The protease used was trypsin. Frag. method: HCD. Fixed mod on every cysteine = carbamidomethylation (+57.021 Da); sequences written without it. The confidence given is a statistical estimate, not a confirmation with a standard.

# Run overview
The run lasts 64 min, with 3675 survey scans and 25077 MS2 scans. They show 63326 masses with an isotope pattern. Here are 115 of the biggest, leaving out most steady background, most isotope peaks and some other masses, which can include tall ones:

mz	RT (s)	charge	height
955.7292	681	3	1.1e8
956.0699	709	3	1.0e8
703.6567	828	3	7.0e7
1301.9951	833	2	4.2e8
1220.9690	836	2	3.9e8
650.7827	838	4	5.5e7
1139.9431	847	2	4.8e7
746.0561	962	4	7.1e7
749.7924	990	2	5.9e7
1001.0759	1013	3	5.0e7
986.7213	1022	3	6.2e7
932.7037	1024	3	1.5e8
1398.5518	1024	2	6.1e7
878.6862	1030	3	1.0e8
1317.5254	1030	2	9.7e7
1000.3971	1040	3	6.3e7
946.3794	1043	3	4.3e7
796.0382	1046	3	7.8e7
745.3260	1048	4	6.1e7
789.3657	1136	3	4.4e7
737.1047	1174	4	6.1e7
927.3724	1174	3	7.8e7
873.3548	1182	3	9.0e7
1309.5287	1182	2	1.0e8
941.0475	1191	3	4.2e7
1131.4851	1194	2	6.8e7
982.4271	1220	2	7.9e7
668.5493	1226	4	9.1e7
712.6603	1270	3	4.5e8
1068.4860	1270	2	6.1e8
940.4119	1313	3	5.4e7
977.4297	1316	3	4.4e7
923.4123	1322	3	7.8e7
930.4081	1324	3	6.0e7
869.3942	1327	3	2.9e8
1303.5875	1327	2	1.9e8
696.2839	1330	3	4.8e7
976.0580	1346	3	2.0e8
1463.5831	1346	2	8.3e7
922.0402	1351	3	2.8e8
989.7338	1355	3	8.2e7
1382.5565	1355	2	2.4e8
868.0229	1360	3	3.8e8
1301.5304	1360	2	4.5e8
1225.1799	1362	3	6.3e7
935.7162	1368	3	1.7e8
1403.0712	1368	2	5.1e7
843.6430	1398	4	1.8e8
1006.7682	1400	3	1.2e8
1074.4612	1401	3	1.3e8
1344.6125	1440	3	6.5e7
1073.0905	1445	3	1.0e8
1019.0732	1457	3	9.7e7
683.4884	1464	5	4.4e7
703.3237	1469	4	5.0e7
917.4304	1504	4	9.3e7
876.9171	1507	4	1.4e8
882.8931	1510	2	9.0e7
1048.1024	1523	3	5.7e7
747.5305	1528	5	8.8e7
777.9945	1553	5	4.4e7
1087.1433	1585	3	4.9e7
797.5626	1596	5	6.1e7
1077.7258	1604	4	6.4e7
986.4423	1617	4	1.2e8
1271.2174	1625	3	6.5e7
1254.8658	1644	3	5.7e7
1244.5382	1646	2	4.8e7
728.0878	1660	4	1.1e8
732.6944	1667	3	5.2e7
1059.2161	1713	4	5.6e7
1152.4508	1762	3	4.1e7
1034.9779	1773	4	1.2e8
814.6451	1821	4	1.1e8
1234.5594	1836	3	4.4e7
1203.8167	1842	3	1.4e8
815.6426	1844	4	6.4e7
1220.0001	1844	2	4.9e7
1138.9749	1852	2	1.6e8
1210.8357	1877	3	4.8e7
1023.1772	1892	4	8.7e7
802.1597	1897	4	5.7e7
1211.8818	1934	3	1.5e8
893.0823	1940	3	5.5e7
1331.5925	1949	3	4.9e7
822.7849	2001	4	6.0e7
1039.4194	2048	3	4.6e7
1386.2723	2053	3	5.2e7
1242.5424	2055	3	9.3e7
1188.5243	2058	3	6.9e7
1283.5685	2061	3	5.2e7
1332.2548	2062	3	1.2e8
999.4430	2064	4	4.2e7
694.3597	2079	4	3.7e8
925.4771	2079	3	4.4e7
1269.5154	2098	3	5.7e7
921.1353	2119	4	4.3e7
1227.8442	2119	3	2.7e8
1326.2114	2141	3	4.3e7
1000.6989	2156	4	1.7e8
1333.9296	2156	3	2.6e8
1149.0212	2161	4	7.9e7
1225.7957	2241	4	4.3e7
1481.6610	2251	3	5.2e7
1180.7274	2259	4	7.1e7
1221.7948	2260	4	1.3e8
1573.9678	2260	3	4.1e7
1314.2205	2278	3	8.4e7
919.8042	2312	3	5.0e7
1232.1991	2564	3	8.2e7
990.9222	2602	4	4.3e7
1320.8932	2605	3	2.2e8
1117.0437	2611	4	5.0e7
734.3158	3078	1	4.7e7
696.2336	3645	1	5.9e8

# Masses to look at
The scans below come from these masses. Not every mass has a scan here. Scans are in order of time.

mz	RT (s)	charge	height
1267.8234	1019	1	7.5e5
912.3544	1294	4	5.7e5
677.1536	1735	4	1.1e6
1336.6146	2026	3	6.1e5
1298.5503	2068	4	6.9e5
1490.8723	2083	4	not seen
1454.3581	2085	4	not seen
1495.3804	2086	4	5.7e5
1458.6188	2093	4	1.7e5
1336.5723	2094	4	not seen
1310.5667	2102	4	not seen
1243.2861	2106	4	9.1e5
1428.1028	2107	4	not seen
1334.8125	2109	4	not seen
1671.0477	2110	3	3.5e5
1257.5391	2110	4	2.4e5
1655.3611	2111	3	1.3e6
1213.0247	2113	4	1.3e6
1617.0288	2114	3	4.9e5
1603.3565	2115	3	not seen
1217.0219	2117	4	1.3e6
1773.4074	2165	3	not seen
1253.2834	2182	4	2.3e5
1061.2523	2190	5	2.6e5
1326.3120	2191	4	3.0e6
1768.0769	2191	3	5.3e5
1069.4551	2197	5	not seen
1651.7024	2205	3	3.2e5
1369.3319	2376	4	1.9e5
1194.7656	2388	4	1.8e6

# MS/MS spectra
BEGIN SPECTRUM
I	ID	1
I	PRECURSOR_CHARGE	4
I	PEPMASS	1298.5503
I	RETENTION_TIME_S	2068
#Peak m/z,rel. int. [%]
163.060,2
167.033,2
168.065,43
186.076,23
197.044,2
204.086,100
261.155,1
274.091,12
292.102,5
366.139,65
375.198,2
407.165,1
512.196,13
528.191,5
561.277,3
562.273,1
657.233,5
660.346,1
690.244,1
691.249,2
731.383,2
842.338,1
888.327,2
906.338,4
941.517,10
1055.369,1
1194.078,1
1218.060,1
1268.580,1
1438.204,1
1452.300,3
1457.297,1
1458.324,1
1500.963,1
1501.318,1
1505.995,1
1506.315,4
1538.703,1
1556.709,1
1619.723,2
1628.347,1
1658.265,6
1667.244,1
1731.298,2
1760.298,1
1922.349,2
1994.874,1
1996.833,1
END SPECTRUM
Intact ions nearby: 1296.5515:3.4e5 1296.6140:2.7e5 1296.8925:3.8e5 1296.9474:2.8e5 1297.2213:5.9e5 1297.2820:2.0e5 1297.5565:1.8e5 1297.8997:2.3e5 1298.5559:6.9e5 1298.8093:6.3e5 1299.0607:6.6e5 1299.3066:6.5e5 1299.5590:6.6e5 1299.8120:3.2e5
Suggested sequence: not identified

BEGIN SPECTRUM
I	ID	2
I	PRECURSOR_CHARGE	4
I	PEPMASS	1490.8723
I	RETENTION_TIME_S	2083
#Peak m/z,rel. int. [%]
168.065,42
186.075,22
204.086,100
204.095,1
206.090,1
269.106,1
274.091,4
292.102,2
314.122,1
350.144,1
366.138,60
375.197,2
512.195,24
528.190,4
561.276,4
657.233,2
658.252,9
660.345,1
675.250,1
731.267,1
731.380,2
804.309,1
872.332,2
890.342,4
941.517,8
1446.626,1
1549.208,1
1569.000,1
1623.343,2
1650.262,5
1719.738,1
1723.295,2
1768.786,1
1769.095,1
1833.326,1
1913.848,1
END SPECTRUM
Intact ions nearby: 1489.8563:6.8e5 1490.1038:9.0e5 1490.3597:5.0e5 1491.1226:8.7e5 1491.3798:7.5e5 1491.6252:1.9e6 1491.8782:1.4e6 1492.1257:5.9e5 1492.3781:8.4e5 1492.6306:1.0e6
Suggested sequence: MHYDQSQPPYYNVTAM[Oxidation]NVPIAVWNGGK with an N-glycan of about 2864 Da, composition not settled
Match confidence: fairly confident, 90%
Close rivals: none
Peak identities:
168.065	ox HexNAc-2H2O
186.075	ox HexNAc-H2O
204.086	ox HexNAc
269.106	b2
366.138	ox HexHexNAc
375.197	y4
512.195	ox HexHexNAcFuc
528.190	ox Hex2HexNAc
561.276	y5
660.345	y6
675.250	b5
731.380	y7
872.332	b7-H2O
890.342	b7
941.517	y9
1650.262	Y1++
1723.295	Y1+Fuc++
1913.848	Y4++

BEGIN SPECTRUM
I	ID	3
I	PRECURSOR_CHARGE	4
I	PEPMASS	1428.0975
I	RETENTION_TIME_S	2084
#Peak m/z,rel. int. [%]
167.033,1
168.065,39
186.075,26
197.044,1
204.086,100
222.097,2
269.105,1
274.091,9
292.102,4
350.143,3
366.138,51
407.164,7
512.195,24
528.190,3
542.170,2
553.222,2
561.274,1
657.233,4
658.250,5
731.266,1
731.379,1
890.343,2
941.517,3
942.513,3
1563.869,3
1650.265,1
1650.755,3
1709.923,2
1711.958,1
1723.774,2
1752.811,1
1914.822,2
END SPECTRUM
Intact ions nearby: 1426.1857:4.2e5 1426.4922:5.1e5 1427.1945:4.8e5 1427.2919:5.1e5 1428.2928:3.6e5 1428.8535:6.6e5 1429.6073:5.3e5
Suggested sequence: no peptide assigned

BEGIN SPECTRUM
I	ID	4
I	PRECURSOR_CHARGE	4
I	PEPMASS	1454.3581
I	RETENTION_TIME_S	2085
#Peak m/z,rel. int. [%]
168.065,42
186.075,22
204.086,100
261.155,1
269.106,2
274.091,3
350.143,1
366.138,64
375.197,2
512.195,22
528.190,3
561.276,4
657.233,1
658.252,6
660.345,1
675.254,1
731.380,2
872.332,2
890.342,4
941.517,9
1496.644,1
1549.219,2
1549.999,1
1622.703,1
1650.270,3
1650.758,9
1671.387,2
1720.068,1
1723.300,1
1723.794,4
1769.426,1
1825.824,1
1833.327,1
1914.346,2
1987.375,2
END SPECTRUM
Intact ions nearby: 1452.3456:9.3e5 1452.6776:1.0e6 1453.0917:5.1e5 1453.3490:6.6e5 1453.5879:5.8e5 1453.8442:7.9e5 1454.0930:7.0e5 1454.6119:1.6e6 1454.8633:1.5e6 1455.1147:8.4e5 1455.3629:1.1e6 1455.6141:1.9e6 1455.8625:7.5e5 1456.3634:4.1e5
Suggested sequence: unidentified

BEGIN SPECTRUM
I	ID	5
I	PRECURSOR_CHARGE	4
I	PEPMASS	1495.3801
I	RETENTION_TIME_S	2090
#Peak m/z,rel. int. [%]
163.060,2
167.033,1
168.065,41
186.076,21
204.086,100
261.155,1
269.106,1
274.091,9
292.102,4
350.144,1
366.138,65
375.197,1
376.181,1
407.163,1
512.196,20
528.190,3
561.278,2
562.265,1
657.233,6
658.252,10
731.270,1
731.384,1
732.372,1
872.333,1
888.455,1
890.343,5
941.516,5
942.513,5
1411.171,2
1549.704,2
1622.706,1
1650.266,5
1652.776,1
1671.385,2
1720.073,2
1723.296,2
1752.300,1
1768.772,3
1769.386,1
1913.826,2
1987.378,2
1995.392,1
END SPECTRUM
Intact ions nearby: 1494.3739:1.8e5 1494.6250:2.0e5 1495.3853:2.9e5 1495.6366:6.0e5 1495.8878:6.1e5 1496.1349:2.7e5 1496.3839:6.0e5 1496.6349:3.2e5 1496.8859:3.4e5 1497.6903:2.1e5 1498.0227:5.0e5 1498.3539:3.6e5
Suggested sequence: unassigned

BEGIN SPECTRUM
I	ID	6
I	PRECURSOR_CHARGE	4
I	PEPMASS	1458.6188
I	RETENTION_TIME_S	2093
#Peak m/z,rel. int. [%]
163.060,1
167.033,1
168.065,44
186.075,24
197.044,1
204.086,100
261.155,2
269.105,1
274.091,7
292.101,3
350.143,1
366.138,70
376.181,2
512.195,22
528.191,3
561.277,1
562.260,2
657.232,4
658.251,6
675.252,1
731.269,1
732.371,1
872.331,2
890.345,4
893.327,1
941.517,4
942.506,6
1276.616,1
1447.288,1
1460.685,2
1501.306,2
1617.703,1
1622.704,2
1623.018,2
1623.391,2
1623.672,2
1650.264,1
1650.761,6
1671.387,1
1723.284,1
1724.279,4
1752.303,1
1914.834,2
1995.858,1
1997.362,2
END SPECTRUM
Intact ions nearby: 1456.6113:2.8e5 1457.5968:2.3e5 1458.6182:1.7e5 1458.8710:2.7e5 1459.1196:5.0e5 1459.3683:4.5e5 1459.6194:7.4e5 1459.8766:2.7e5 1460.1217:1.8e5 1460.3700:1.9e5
Suggested sequence: MHYDQSQPPYYNVTAM[Oxidation]NVPIAVWNGGK plus an N-glycan near 2733 Da; its composition is open, taking the precursor as the M+2 isotope peak
Match confidence: fairly confident, 90%
Close rivals: none
Peak identities:
168.065	ox HexNAc-2H2O
186.075	ox HexNAc-H2O
204.086	ox HexNAc
261.155	y3
269.105	b2
274.091	ox NeuAc-H2O
292.101	ox NeuAc
366.138	ox HexHexNAc
512.195	ox HexHexNAcFuc
528.191	ox Hex2HexNAc
561.277	y5
657.232	ox HexHexNAcNeuAc
675.252	b5
872.331	b7-H2O
890.345	b7
941.517	y9
1623.672	b13
1650.264	Y1++
1723.284	Y1+Fuc++

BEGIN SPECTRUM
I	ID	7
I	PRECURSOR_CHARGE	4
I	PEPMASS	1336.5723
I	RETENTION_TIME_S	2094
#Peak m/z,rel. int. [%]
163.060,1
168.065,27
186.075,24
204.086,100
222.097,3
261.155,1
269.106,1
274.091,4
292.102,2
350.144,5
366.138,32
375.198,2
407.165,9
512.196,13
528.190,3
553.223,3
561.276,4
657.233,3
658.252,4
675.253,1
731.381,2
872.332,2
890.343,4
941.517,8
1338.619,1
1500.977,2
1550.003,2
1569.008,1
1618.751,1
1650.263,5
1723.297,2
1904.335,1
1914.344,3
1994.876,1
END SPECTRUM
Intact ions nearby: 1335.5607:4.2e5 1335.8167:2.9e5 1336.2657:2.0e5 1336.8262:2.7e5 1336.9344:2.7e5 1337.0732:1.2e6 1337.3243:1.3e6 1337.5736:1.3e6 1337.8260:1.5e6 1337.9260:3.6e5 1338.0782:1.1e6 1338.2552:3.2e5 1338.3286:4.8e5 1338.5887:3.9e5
Suggested sequence: MHYDQSQPPYYNVTAM[Oxidation]NVPIAVWNGGK carrying about 2247 Da of N-glycan of unsettled composition
Match confidence: fairly confident, 90%
Close rivals: none
Peak identities:
168.065	ox HexNAc-2H2O
186.075	ox HexNAc-H2O
204.086	ox HexNAc
261.155	y3
269.106	b2
274.091	ox NeuAc-H2O
292.102	ox NeuAc
366.138	ox HexHexNAc
375.198	y4
512.196	ox HexHexNAcFuc
528.190	ox Hex2HexNAc
561.276	y5
657.233	ox HexHexNAcNeuAc
675.253	b5
731.381	y7
872.332	b7-H2O
890.343	b7
941.517	y9
1650.263	Y1++
1723.297	Y1+Fuc++
1994.876	Y5++

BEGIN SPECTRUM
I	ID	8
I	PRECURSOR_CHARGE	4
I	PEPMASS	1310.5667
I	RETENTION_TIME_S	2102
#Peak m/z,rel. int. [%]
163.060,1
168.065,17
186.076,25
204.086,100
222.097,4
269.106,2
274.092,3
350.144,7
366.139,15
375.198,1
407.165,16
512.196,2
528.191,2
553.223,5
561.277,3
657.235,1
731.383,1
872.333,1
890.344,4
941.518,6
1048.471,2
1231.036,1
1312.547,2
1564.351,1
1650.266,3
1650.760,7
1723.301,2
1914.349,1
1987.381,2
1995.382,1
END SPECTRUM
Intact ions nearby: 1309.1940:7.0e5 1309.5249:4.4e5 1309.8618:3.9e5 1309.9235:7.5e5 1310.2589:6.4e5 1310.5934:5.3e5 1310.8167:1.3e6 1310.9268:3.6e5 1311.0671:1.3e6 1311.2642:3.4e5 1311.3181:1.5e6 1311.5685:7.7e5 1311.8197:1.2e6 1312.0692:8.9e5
Suggested sequence: MHYDQSQPPYYNVTAM[Oxidation]NVPIAVWNGGK with an N-glycan of about 2143 Da, composition not settled
Match confidence: fairly confident, 90%
Close rivals: none
Peak identities:
168.065	ox HexNAc-2H2O
186.076	ox HexNAc-H2O
204.086	ox HexNAc
269.106	b2
366.139	ox HexHexNAc
375.198	y4
512.196	ox HexHexNAcFuc
528.191	ox Hex2HexNAc
561.277	y5
731.383	y7
872.333	b7-H2O
890.344	b7
941.518	y9
1650.266	Y1++
1650.760	Y1++ iso1
1723.301	Y1+Fuc++

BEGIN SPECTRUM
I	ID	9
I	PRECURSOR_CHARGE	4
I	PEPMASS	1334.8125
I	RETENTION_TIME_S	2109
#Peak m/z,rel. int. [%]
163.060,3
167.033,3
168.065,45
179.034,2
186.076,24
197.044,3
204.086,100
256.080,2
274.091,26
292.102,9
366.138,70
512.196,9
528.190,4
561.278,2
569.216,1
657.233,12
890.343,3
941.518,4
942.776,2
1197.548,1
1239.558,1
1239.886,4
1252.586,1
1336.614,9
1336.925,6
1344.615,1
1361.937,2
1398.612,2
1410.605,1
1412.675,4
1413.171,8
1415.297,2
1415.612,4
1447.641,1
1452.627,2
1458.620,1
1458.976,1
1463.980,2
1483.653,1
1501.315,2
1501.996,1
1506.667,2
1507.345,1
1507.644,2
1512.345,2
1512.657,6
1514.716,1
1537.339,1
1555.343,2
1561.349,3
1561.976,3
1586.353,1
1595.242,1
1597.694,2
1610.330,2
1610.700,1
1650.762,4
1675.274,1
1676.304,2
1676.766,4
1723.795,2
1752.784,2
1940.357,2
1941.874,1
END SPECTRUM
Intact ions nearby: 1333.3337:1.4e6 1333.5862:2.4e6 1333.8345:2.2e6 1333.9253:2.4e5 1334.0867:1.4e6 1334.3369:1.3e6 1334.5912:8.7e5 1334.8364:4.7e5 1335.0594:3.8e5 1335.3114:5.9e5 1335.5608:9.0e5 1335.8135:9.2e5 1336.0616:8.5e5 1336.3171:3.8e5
Suggested sequence: not identified

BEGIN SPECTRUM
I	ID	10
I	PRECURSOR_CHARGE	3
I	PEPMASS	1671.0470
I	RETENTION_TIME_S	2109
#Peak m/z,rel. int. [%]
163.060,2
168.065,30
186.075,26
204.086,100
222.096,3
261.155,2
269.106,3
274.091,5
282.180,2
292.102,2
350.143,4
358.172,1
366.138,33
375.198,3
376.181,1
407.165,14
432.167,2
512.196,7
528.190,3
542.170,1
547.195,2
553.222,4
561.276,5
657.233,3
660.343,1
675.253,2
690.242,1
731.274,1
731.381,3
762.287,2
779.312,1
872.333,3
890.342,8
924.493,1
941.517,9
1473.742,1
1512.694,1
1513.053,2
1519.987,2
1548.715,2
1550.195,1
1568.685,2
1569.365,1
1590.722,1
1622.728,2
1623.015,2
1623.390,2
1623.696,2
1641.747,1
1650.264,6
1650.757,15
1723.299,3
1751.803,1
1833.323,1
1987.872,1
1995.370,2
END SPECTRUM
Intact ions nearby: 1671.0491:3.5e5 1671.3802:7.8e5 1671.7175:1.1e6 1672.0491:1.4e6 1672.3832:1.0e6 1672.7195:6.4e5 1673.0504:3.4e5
Suggested sequence: MHYDQSQPPYYNVTAM[Oxidation]NVPIAVWNGGK carrying about 1915 Da of N-glycan of unsettled composition
Match confidence: fairly confident, 90%
Close rivals: none
Peak identities:
168.065	ox HexNAc-2H2O
186.075	ox HexNAc-H2O
204.086	ox HexNAc
261.155	y3
269.106	b2
282.180	internal-PIA
358.172	y4-NH3
366.138	ox HexHexNAc
375.198	y4
432.167	b3
512.196	ox HexHexNAcFuc
528.190	ox Hex2HexNAc
547.195	b4
561.276	y5
660.343	y6
675.253	b5
731.381	y7
762.287	b6
872.333	b7-H2O
890.342	b7
924.493	y9-NH3
941.517	y9
1473.742	y14
1548.715	Y0++
1623.696	b13
1650.264	Y1++
1650.757	Y1++ iso1
1751.803	Y2++

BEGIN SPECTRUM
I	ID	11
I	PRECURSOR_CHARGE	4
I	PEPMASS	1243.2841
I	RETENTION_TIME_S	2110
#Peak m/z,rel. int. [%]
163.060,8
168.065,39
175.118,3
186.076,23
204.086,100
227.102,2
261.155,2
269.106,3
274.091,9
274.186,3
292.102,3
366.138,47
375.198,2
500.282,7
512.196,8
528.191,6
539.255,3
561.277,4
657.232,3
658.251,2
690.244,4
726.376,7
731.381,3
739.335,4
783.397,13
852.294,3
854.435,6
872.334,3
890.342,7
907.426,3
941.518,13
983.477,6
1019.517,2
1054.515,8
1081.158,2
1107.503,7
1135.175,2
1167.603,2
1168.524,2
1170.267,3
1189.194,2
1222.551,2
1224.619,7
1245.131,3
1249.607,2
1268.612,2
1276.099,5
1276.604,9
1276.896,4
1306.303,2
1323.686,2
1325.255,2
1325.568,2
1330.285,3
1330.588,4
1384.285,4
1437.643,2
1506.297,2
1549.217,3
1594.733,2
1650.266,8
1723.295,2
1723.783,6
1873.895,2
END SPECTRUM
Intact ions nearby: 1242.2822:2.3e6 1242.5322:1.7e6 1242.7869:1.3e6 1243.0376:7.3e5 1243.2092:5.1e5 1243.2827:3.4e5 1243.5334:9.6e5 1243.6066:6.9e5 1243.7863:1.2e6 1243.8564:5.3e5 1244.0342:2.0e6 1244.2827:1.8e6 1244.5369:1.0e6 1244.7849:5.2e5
Suggested sequence: MHYDQSQPPYYNVTAM[Oxidation]NVPIAVWNGGK carrying about 1874 Da of N-glycan of unsettled composition
Match confidence: fairly confident, 90%
Close rivals: none
Peak identities:
168.065	ox HexNAc-2H2O
186.076	ox HexNAc-H2O
204.086	ox HexNAc
261.155	y3
269.106	b2
366.138	ox HexHexNAc
375.198	y4
512.196	ox HexHexNAcFuc
528.191	ox Hex2HexNAc
561.277	y5
731.381	y7
872.334	b7-H2O
890.342	b7
941.518	y9
1650.266	Y1++
1723.295	Y1+Fuc++
1723.783	Y1+Fuc++ iso1

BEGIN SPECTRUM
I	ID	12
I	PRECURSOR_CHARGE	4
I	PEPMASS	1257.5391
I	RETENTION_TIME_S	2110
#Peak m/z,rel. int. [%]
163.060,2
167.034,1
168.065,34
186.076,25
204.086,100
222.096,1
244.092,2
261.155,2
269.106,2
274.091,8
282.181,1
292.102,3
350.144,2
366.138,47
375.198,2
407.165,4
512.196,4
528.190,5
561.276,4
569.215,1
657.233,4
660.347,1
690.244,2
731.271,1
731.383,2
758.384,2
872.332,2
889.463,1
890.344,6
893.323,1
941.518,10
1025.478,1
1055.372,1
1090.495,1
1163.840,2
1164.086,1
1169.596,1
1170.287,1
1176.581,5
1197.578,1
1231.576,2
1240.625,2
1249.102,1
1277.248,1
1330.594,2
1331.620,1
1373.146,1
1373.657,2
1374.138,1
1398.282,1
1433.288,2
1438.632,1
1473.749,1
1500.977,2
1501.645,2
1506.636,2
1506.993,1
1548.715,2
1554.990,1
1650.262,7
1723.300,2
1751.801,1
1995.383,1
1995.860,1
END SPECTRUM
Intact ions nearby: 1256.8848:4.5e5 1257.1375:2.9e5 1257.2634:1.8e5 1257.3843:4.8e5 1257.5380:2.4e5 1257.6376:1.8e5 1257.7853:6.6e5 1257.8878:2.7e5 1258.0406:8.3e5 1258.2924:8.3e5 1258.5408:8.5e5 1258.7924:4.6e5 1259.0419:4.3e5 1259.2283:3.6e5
Suggested sequence: MHYDQSQPPYYNVTAM[Oxidation]NVPIAVWNGGK plus an N-glycan near 1931 Da; its composition is open
Match confidence: fairly confident, 90%
Close rivals: none
Peak identities:
168.065	ox HexNAc-2H2O
186.076	ox HexNAc-H2O
204.086	ox HexNAc
244.092	internal-DQ
261.155	y3
269.106	b2
282.181	internal-PIA
366.138	ox HexHexNAc
375.198	y4
512.196	ox HexHexNAcFuc
528.190	ox Hex2HexNAc
561.276	y5
660.347	y6
731.383	y7
872.332	b7-H2O
890.344	b7
941.518	y9
1438.632	b25-NH3++
1473.749	y14
1548.715	Y0++
1650.262	Y1++
1723.300	Y1+Fuc++
1751.801	Y2++

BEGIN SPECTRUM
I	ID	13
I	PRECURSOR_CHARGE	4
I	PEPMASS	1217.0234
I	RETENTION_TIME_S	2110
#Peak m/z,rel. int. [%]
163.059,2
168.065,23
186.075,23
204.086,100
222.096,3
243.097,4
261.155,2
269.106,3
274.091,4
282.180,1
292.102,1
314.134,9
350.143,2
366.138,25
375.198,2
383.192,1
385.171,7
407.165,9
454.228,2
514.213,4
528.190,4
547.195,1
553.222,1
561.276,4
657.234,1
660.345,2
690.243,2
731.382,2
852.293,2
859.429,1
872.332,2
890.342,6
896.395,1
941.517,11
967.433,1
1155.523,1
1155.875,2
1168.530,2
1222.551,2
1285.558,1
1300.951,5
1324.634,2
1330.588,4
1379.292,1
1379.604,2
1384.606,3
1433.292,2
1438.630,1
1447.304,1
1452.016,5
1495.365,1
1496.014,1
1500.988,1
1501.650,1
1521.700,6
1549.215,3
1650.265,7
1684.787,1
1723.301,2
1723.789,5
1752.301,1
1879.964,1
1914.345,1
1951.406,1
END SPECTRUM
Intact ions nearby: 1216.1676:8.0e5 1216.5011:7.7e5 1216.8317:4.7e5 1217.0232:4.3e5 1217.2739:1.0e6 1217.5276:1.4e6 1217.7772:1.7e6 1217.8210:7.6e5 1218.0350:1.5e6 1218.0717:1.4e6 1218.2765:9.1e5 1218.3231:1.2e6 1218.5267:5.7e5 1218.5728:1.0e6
Suggested sequence: no confident match

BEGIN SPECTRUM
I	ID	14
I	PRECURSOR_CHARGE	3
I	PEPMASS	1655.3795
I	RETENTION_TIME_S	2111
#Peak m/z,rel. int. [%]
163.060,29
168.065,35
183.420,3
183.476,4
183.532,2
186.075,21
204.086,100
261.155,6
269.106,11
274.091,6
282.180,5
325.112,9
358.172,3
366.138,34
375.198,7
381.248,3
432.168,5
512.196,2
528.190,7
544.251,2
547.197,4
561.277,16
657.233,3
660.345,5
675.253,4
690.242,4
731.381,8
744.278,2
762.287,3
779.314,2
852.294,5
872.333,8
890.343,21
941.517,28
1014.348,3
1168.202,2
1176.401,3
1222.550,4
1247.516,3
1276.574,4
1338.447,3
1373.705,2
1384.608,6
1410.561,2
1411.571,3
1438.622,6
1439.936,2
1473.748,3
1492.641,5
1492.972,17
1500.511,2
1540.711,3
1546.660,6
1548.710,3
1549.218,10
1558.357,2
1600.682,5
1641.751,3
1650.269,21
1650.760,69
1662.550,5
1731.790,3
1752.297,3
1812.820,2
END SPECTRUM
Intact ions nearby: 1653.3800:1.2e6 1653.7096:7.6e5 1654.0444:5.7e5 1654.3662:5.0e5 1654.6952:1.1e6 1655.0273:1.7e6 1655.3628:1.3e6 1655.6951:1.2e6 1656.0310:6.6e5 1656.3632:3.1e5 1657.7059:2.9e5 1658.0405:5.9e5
Suggested sequence: MHYDQSQPPYYNVTAM[Oxidation]NVPIAVWNGGK carrying about 1867 Da of N-glycan of unsettled composition, taking the precursor as the M+1 isotope peak
Match confidence: fairly confident, 90%
Close rivals: none
Peak identities:
168.065	ox HexNAc-2H2O
186.075	ox HexNAc-H2O
204.086	ox HexNAc
261.155	y3
269.106	b2
282.180	internal-PIA
358.172	y4-NH3
366.138	ox HexHexNAc
375.198	y4
381.248	internal-VPIA
432.168	b3
528.190	ox Hex2HexNAc
544.251	y5-NH3
547.197	b4
561.277	y5
660.345	y6
675.253	b5
731.381	y7
744.278	b6-H2O
762.287	b6
872.333	b7-H2O
890.343	b7
941.517	y9
1168.202	Y2+++
1247.516	b10
1473.748	y14
1548.710	Y0++
1650.269	Y1++
1650.760	Y1++ iso1

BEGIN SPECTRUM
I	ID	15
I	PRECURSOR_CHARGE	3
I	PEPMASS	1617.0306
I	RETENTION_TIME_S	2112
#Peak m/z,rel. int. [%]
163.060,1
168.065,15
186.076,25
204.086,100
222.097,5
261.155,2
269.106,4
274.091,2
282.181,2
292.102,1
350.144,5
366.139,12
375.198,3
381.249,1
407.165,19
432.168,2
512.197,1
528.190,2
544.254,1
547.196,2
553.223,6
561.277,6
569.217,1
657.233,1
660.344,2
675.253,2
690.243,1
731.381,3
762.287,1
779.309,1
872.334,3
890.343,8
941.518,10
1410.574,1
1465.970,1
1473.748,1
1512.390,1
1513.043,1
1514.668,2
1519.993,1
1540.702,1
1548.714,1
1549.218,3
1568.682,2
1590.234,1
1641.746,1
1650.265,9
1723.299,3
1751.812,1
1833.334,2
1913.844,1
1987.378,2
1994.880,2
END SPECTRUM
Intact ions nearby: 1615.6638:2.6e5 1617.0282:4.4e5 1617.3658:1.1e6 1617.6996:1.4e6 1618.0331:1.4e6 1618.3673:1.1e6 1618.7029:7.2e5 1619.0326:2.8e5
Suggested sequence: MHYDQSQPPYYNVTAM[Oxidation]NVPIAVWNGGK plus an N-glycan near 1753 Da; its composition is open
Match confidence: fairly confident, 90%
Close rivals: none
Peak identities:
168.065	ox HexNAc-2H2O
186.076	ox HexNAc-H2O
204.086	ox HexNAc
261.155	y3
269.106	b2
282.181	internal-PIA
366.139	ox HexHexNAc
375.198	y4
381.249	internal-VPIA
432.168	b3
512.197	ox HexHexNAcFuc
528.190	ox Hex2HexNAc
544.254	y5-NH3
547.196	b4
561.277	y5
660.344	y6
675.253	b5
731.381	y7
762.287	b6
872.334	b7-H2O
890.343	b7
941.518	y9
1410.574	b11
1473.748	y14
1548.714	Y0++
1549.218	Y0++ iso1
1650.265	Y1++
1723.299	Y1+Fuc++
1913.844	Y4++
1994.880	Y5++

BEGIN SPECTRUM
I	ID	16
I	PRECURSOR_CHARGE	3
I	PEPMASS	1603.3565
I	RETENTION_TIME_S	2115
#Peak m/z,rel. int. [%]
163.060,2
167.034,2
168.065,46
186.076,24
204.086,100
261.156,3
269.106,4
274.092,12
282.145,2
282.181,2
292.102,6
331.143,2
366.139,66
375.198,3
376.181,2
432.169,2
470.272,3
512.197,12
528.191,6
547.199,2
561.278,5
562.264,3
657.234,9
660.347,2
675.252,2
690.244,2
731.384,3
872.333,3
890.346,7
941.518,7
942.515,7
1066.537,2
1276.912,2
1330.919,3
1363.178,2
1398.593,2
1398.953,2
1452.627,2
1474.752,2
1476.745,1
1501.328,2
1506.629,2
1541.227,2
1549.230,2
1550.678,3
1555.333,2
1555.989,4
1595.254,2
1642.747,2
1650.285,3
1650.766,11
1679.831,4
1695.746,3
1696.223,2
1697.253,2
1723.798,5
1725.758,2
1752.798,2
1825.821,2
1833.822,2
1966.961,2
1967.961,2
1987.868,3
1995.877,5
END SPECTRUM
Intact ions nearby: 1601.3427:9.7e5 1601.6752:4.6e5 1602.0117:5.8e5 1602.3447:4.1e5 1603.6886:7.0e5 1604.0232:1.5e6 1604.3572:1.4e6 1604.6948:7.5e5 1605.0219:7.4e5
Suggested sequence: unidentified

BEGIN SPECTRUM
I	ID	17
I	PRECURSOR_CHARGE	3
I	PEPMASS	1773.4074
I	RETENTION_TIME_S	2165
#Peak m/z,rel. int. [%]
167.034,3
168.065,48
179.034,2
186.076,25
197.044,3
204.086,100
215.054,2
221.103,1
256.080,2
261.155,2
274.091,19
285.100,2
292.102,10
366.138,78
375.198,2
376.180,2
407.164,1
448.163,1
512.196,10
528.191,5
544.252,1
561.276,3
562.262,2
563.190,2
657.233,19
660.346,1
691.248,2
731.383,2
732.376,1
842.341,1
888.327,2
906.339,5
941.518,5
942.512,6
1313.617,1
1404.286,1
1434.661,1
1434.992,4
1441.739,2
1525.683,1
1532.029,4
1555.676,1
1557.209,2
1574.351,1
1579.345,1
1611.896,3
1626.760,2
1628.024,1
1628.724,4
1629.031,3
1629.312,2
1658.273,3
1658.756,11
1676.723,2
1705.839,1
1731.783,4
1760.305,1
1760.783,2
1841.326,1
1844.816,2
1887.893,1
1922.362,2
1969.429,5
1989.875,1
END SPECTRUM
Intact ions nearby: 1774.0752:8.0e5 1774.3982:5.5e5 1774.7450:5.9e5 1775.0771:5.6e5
Suggested sequence: unknown

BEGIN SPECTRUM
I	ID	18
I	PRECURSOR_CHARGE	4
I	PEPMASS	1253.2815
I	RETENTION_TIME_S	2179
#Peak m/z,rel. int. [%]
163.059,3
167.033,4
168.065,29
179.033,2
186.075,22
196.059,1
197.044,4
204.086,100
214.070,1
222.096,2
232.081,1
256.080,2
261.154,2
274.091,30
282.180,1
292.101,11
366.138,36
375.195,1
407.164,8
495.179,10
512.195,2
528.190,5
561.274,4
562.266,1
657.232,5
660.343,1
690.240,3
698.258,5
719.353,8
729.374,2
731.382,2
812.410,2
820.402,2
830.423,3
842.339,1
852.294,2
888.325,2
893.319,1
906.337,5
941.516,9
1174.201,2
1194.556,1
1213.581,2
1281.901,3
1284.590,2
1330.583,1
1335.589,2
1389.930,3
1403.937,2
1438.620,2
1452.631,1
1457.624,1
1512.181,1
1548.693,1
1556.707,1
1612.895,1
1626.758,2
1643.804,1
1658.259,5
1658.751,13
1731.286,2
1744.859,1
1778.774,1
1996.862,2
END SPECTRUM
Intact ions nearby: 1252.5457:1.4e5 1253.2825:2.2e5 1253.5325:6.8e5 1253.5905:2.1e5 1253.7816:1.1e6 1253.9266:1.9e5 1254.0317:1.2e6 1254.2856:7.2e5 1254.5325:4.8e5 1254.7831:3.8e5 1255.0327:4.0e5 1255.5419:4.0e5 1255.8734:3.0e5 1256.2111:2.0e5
Suggested sequence: unknown

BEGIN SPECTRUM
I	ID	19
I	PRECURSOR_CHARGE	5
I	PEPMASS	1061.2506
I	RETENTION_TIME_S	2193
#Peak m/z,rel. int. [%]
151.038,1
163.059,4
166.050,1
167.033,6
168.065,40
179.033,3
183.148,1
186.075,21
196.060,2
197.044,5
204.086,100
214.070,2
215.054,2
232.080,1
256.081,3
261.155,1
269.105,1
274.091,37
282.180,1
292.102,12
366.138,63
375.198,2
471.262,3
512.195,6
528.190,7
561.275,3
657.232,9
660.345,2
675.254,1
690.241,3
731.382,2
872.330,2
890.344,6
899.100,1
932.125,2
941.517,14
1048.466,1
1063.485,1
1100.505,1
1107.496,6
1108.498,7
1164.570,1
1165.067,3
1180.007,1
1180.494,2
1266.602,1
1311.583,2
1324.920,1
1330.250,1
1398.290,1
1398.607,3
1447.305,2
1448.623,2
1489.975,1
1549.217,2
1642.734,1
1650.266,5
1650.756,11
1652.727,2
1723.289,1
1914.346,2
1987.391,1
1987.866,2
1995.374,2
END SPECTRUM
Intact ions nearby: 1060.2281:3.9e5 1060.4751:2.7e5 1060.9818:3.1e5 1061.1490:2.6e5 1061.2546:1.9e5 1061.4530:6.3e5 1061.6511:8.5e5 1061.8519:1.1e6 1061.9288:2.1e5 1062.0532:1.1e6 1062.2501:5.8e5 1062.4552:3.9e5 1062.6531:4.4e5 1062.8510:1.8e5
Suggested sequence: MHYDQSQPPYYNVTAM[Oxidation]NVPIAVWNGGK plus an N-glycan near 2206 Da; its composition is open
Match confidence: fairly confident, 90%
Close rivals: none
Peak identities:
168.065	ox HexNAc-2H2O
186.075	ox HexNAc-H2O
204.086	ox HexNAc
261.155	y3
269.105	b2
274.091	ox NeuAc-H2O
282.180	internal-PIA
292.102	ox NeuAc
366.138	ox HexHexNAc
375.198	y4
471.262	y9++
512.195	ox HexHexNAcFuc
528.190	ox Hex2HexNAc
561.275	y5
657.232	ox HexHexNAcNeuAc
660.345	y6
675.254	b5
731.382	y7
872.330	b7-H2O
890.344	b7
941.517	y9
1100.505	Y1+++
1330.250	Y5+++
1650.266	Y1++
1650.756	Y1++ iso1
1723.289	Y1+Fuc++

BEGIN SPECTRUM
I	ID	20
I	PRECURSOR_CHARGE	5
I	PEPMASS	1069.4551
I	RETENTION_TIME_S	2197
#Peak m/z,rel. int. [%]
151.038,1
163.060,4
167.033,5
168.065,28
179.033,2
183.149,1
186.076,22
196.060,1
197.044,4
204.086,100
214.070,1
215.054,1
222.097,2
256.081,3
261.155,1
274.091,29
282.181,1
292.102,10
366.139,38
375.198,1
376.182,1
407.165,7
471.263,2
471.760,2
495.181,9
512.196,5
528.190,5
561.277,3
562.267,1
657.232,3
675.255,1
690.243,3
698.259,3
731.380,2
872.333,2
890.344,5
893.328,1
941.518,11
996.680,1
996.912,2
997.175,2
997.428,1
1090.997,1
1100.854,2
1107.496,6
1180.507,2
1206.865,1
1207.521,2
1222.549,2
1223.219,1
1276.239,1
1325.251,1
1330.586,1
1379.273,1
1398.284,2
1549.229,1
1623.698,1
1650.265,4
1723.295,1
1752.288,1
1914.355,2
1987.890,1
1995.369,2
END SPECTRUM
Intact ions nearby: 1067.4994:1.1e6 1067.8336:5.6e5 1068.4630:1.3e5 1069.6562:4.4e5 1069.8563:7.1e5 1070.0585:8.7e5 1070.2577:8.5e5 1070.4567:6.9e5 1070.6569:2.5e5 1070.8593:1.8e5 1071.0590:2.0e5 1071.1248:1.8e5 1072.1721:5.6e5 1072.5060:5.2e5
Suggested sequence: MHYDQSQPPYYNVTAM[Oxidation]NVPIAVWNGGK with an N-glycan of about 2247 Da, composition not settled
Match confidence: fairly confident, 90%
Close rivals: none
Peak identities:
168.065	ox HexNAc-2H2O
186.076	ox HexNAc-H2O
204.086	ox HexNAc
261.155	y3
274.091	ox NeuAc-H2O
282.181	internal-PIA
292.102	ox NeuAc
366.139	ox HexHexNAc
375.198	y4
471.263	y9++
512.196	ox HexHexNAcFuc
528.190	ox Hex2HexNAc
561.277	y5
657.232	ox HexHexNAcNeuAc
675.255	b5
731.380	y7
872.333	b7-H2O
890.344	b7
941.518	y9
1276.239	Y4+++
1623.698	b13
1650.265	Y1++
1723.295	Y1+Fuc++

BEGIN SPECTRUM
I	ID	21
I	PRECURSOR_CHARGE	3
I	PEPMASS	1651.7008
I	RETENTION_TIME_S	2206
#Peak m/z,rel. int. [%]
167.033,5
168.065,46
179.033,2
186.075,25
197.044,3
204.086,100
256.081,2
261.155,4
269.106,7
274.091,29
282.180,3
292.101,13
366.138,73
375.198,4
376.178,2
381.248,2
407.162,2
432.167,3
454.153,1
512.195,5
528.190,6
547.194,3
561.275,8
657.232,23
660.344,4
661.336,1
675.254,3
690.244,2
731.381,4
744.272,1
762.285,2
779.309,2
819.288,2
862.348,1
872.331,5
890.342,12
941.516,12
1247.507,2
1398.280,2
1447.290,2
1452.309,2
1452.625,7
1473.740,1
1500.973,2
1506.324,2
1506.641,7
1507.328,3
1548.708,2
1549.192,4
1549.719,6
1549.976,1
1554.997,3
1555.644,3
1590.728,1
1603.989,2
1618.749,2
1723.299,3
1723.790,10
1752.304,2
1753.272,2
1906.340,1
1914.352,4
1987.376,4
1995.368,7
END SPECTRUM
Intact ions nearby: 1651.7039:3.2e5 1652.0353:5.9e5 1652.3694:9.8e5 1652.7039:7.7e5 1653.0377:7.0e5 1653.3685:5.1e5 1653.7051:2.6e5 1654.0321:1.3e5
Suggested sequence: not identified

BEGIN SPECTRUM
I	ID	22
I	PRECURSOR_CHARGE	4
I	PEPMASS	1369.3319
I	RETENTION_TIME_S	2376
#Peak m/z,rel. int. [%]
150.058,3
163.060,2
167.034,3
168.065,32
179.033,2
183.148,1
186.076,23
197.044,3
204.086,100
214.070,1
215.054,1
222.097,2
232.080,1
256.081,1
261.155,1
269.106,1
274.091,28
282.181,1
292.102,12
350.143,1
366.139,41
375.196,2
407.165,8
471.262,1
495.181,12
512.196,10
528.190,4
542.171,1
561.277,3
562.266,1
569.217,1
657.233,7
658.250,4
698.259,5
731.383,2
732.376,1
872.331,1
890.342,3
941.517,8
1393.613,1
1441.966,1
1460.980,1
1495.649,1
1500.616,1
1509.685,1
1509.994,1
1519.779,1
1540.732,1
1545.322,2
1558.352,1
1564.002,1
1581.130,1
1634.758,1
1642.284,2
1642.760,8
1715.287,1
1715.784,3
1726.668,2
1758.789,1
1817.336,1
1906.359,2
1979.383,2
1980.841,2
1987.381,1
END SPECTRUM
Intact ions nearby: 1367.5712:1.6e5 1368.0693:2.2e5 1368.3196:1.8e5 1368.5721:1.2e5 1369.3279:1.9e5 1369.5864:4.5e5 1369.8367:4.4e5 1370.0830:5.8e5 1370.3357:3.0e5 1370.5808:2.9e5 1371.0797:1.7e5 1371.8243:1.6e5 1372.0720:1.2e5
Suggested sequence: MHYDQSQPPYYN[Glycan:HexNAc5Hex4Fuc1NeuAc2]VTAMNVPIAVWNGGK with an M+2 precursor
Match confidence: fairly confident, 90%
Close rivals: none
Peak identities:
168.065	ox HexNAc-2H2O
186.076	ox HexNAc-H2O
204.086	ox HexNAc
261.155	y3
269.106	b2
274.091	ox NeuAc-H2O
282.181	internal-PIA
292.102	ox NeuAc
366.139	ox HexHexNAc
375.196	y4
471.262	y9++
512.196	ox HexHexNAcFuc
528.190	ox Hex2HexNAc
561.277	y5
657.233	ox HexHexNAcNeuAc
731.383	y7
872.331	b7-H2O
890.342	b7
941.517	y9
1540.732	Y0++
1715.287	Y1+Fuc++
1715.784	Y1+Fuc++ iso1

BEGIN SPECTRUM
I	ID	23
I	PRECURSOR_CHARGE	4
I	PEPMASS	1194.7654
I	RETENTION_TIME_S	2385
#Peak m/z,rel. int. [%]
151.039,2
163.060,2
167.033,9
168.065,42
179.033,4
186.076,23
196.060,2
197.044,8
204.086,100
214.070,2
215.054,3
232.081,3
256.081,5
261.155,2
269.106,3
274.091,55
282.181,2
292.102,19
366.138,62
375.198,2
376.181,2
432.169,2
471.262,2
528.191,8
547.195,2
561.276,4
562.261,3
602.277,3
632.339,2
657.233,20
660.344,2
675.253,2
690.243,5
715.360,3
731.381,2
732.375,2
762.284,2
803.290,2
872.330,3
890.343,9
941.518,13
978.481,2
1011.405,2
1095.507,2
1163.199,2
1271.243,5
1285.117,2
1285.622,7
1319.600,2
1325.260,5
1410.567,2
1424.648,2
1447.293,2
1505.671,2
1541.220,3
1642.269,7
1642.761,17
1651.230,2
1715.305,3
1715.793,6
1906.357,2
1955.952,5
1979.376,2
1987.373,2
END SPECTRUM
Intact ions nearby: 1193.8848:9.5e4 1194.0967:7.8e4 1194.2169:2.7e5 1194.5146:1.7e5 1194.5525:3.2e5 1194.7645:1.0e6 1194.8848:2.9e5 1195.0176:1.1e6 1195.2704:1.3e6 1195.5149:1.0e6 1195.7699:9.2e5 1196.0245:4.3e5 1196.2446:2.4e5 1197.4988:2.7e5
Suggested sequence: unassigned

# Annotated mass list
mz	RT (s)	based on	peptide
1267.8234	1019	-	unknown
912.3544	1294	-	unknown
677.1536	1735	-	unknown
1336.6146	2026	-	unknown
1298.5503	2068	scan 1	unknown
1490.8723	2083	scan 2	MHYDQSQPPYYNVTAM[Oxidation]NVPIAVWNGGK carrying about 2864 Da of N-glycan of unsettled composition
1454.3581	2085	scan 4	unknown
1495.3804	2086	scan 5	unknown
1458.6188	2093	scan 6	MHYDQSQPPYYNVTAM[Oxidation]NVPIAVWNGGK with an N-glycan of about 2733 Da, composition not settled, taking the precursor as the M+2 isotope peak
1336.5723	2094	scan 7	MHYDQSQPPYYNVTAM[Oxidation]NVPIAVWNGGK carrying about 2247 Da of N-glycan of unsettled composition
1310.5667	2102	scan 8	MHYDQSQPPYYNVTAM[Oxidation]NVPIAVWNGGK, glycosylated (about 2143 Da of glycan, composition uncertain)
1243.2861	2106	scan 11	MHYDQSQPPYYNVTAM[Oxidation]NVPIAVWNGGK plus an N-glycan near 1874 Da; its composition is open
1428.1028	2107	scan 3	unknown
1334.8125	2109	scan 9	unknown
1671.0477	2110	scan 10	MHYDQSQPPYYNVTAM[Oxidation]NVPIAVWNGGK plus an N-glycan near 1915 Da; its composition is open
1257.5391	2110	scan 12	MHYDQSQPPYYNVTAM[Oxidation]NVPIAVWNGGK plus an N-glycan near 1931 Da; its composition is open
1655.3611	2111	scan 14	MHYDQSQPPYYNVTAM[Oxidation]NVPIAVWNGGK, glycosylated (about 1867 Da of glycan, composition uncertain), taking the precursor as the M+1 isotope peak
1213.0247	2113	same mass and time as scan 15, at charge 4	MHYDQSQPPYYNVTAM[Oxidation]NVPIAVWNGGK, glycosylated (about 1753 Da of glycan, composition uncertain)
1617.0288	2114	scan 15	MHYDQSQPPYYNVTAM[Oxidation]NVPIAVWNGGK carrying about 1753 Da of N-glycan of unsettled composition
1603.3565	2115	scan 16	unknown
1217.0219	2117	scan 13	unknown
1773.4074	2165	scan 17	unknown
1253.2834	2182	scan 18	unknown
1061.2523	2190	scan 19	MHYDQSQPPYYNVTAM[Oxidation]NVPIAVWNGGK, glycosylated (about 2206 Da of glycan, composition uncertain)
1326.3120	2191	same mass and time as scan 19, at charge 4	MHYDQSQPPYYNVTAM[Oxidation]NVPIAVWNGGK with an N-glycan of about 2206 Da, composition not settled
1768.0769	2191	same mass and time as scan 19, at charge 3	MHYDQSQPPYYNVTAM[Oxidation]NVPIAVWNGGK with an N-glycan of about 2206 Da, composition not settled
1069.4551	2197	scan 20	MHYDQSQPPYYNVTAM[Oxidation]NVPIAVWNGGK, glycosylated (about 2247 Da of glycan, composition uncertain)
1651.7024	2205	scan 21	unknown
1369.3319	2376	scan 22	MHYDQSQPPYYN[Glycan:HexNAc5Hex4Fuc1NeuAc2]VTAMNVPIAVWNGGK with an M+2 precursor
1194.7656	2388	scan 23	unknown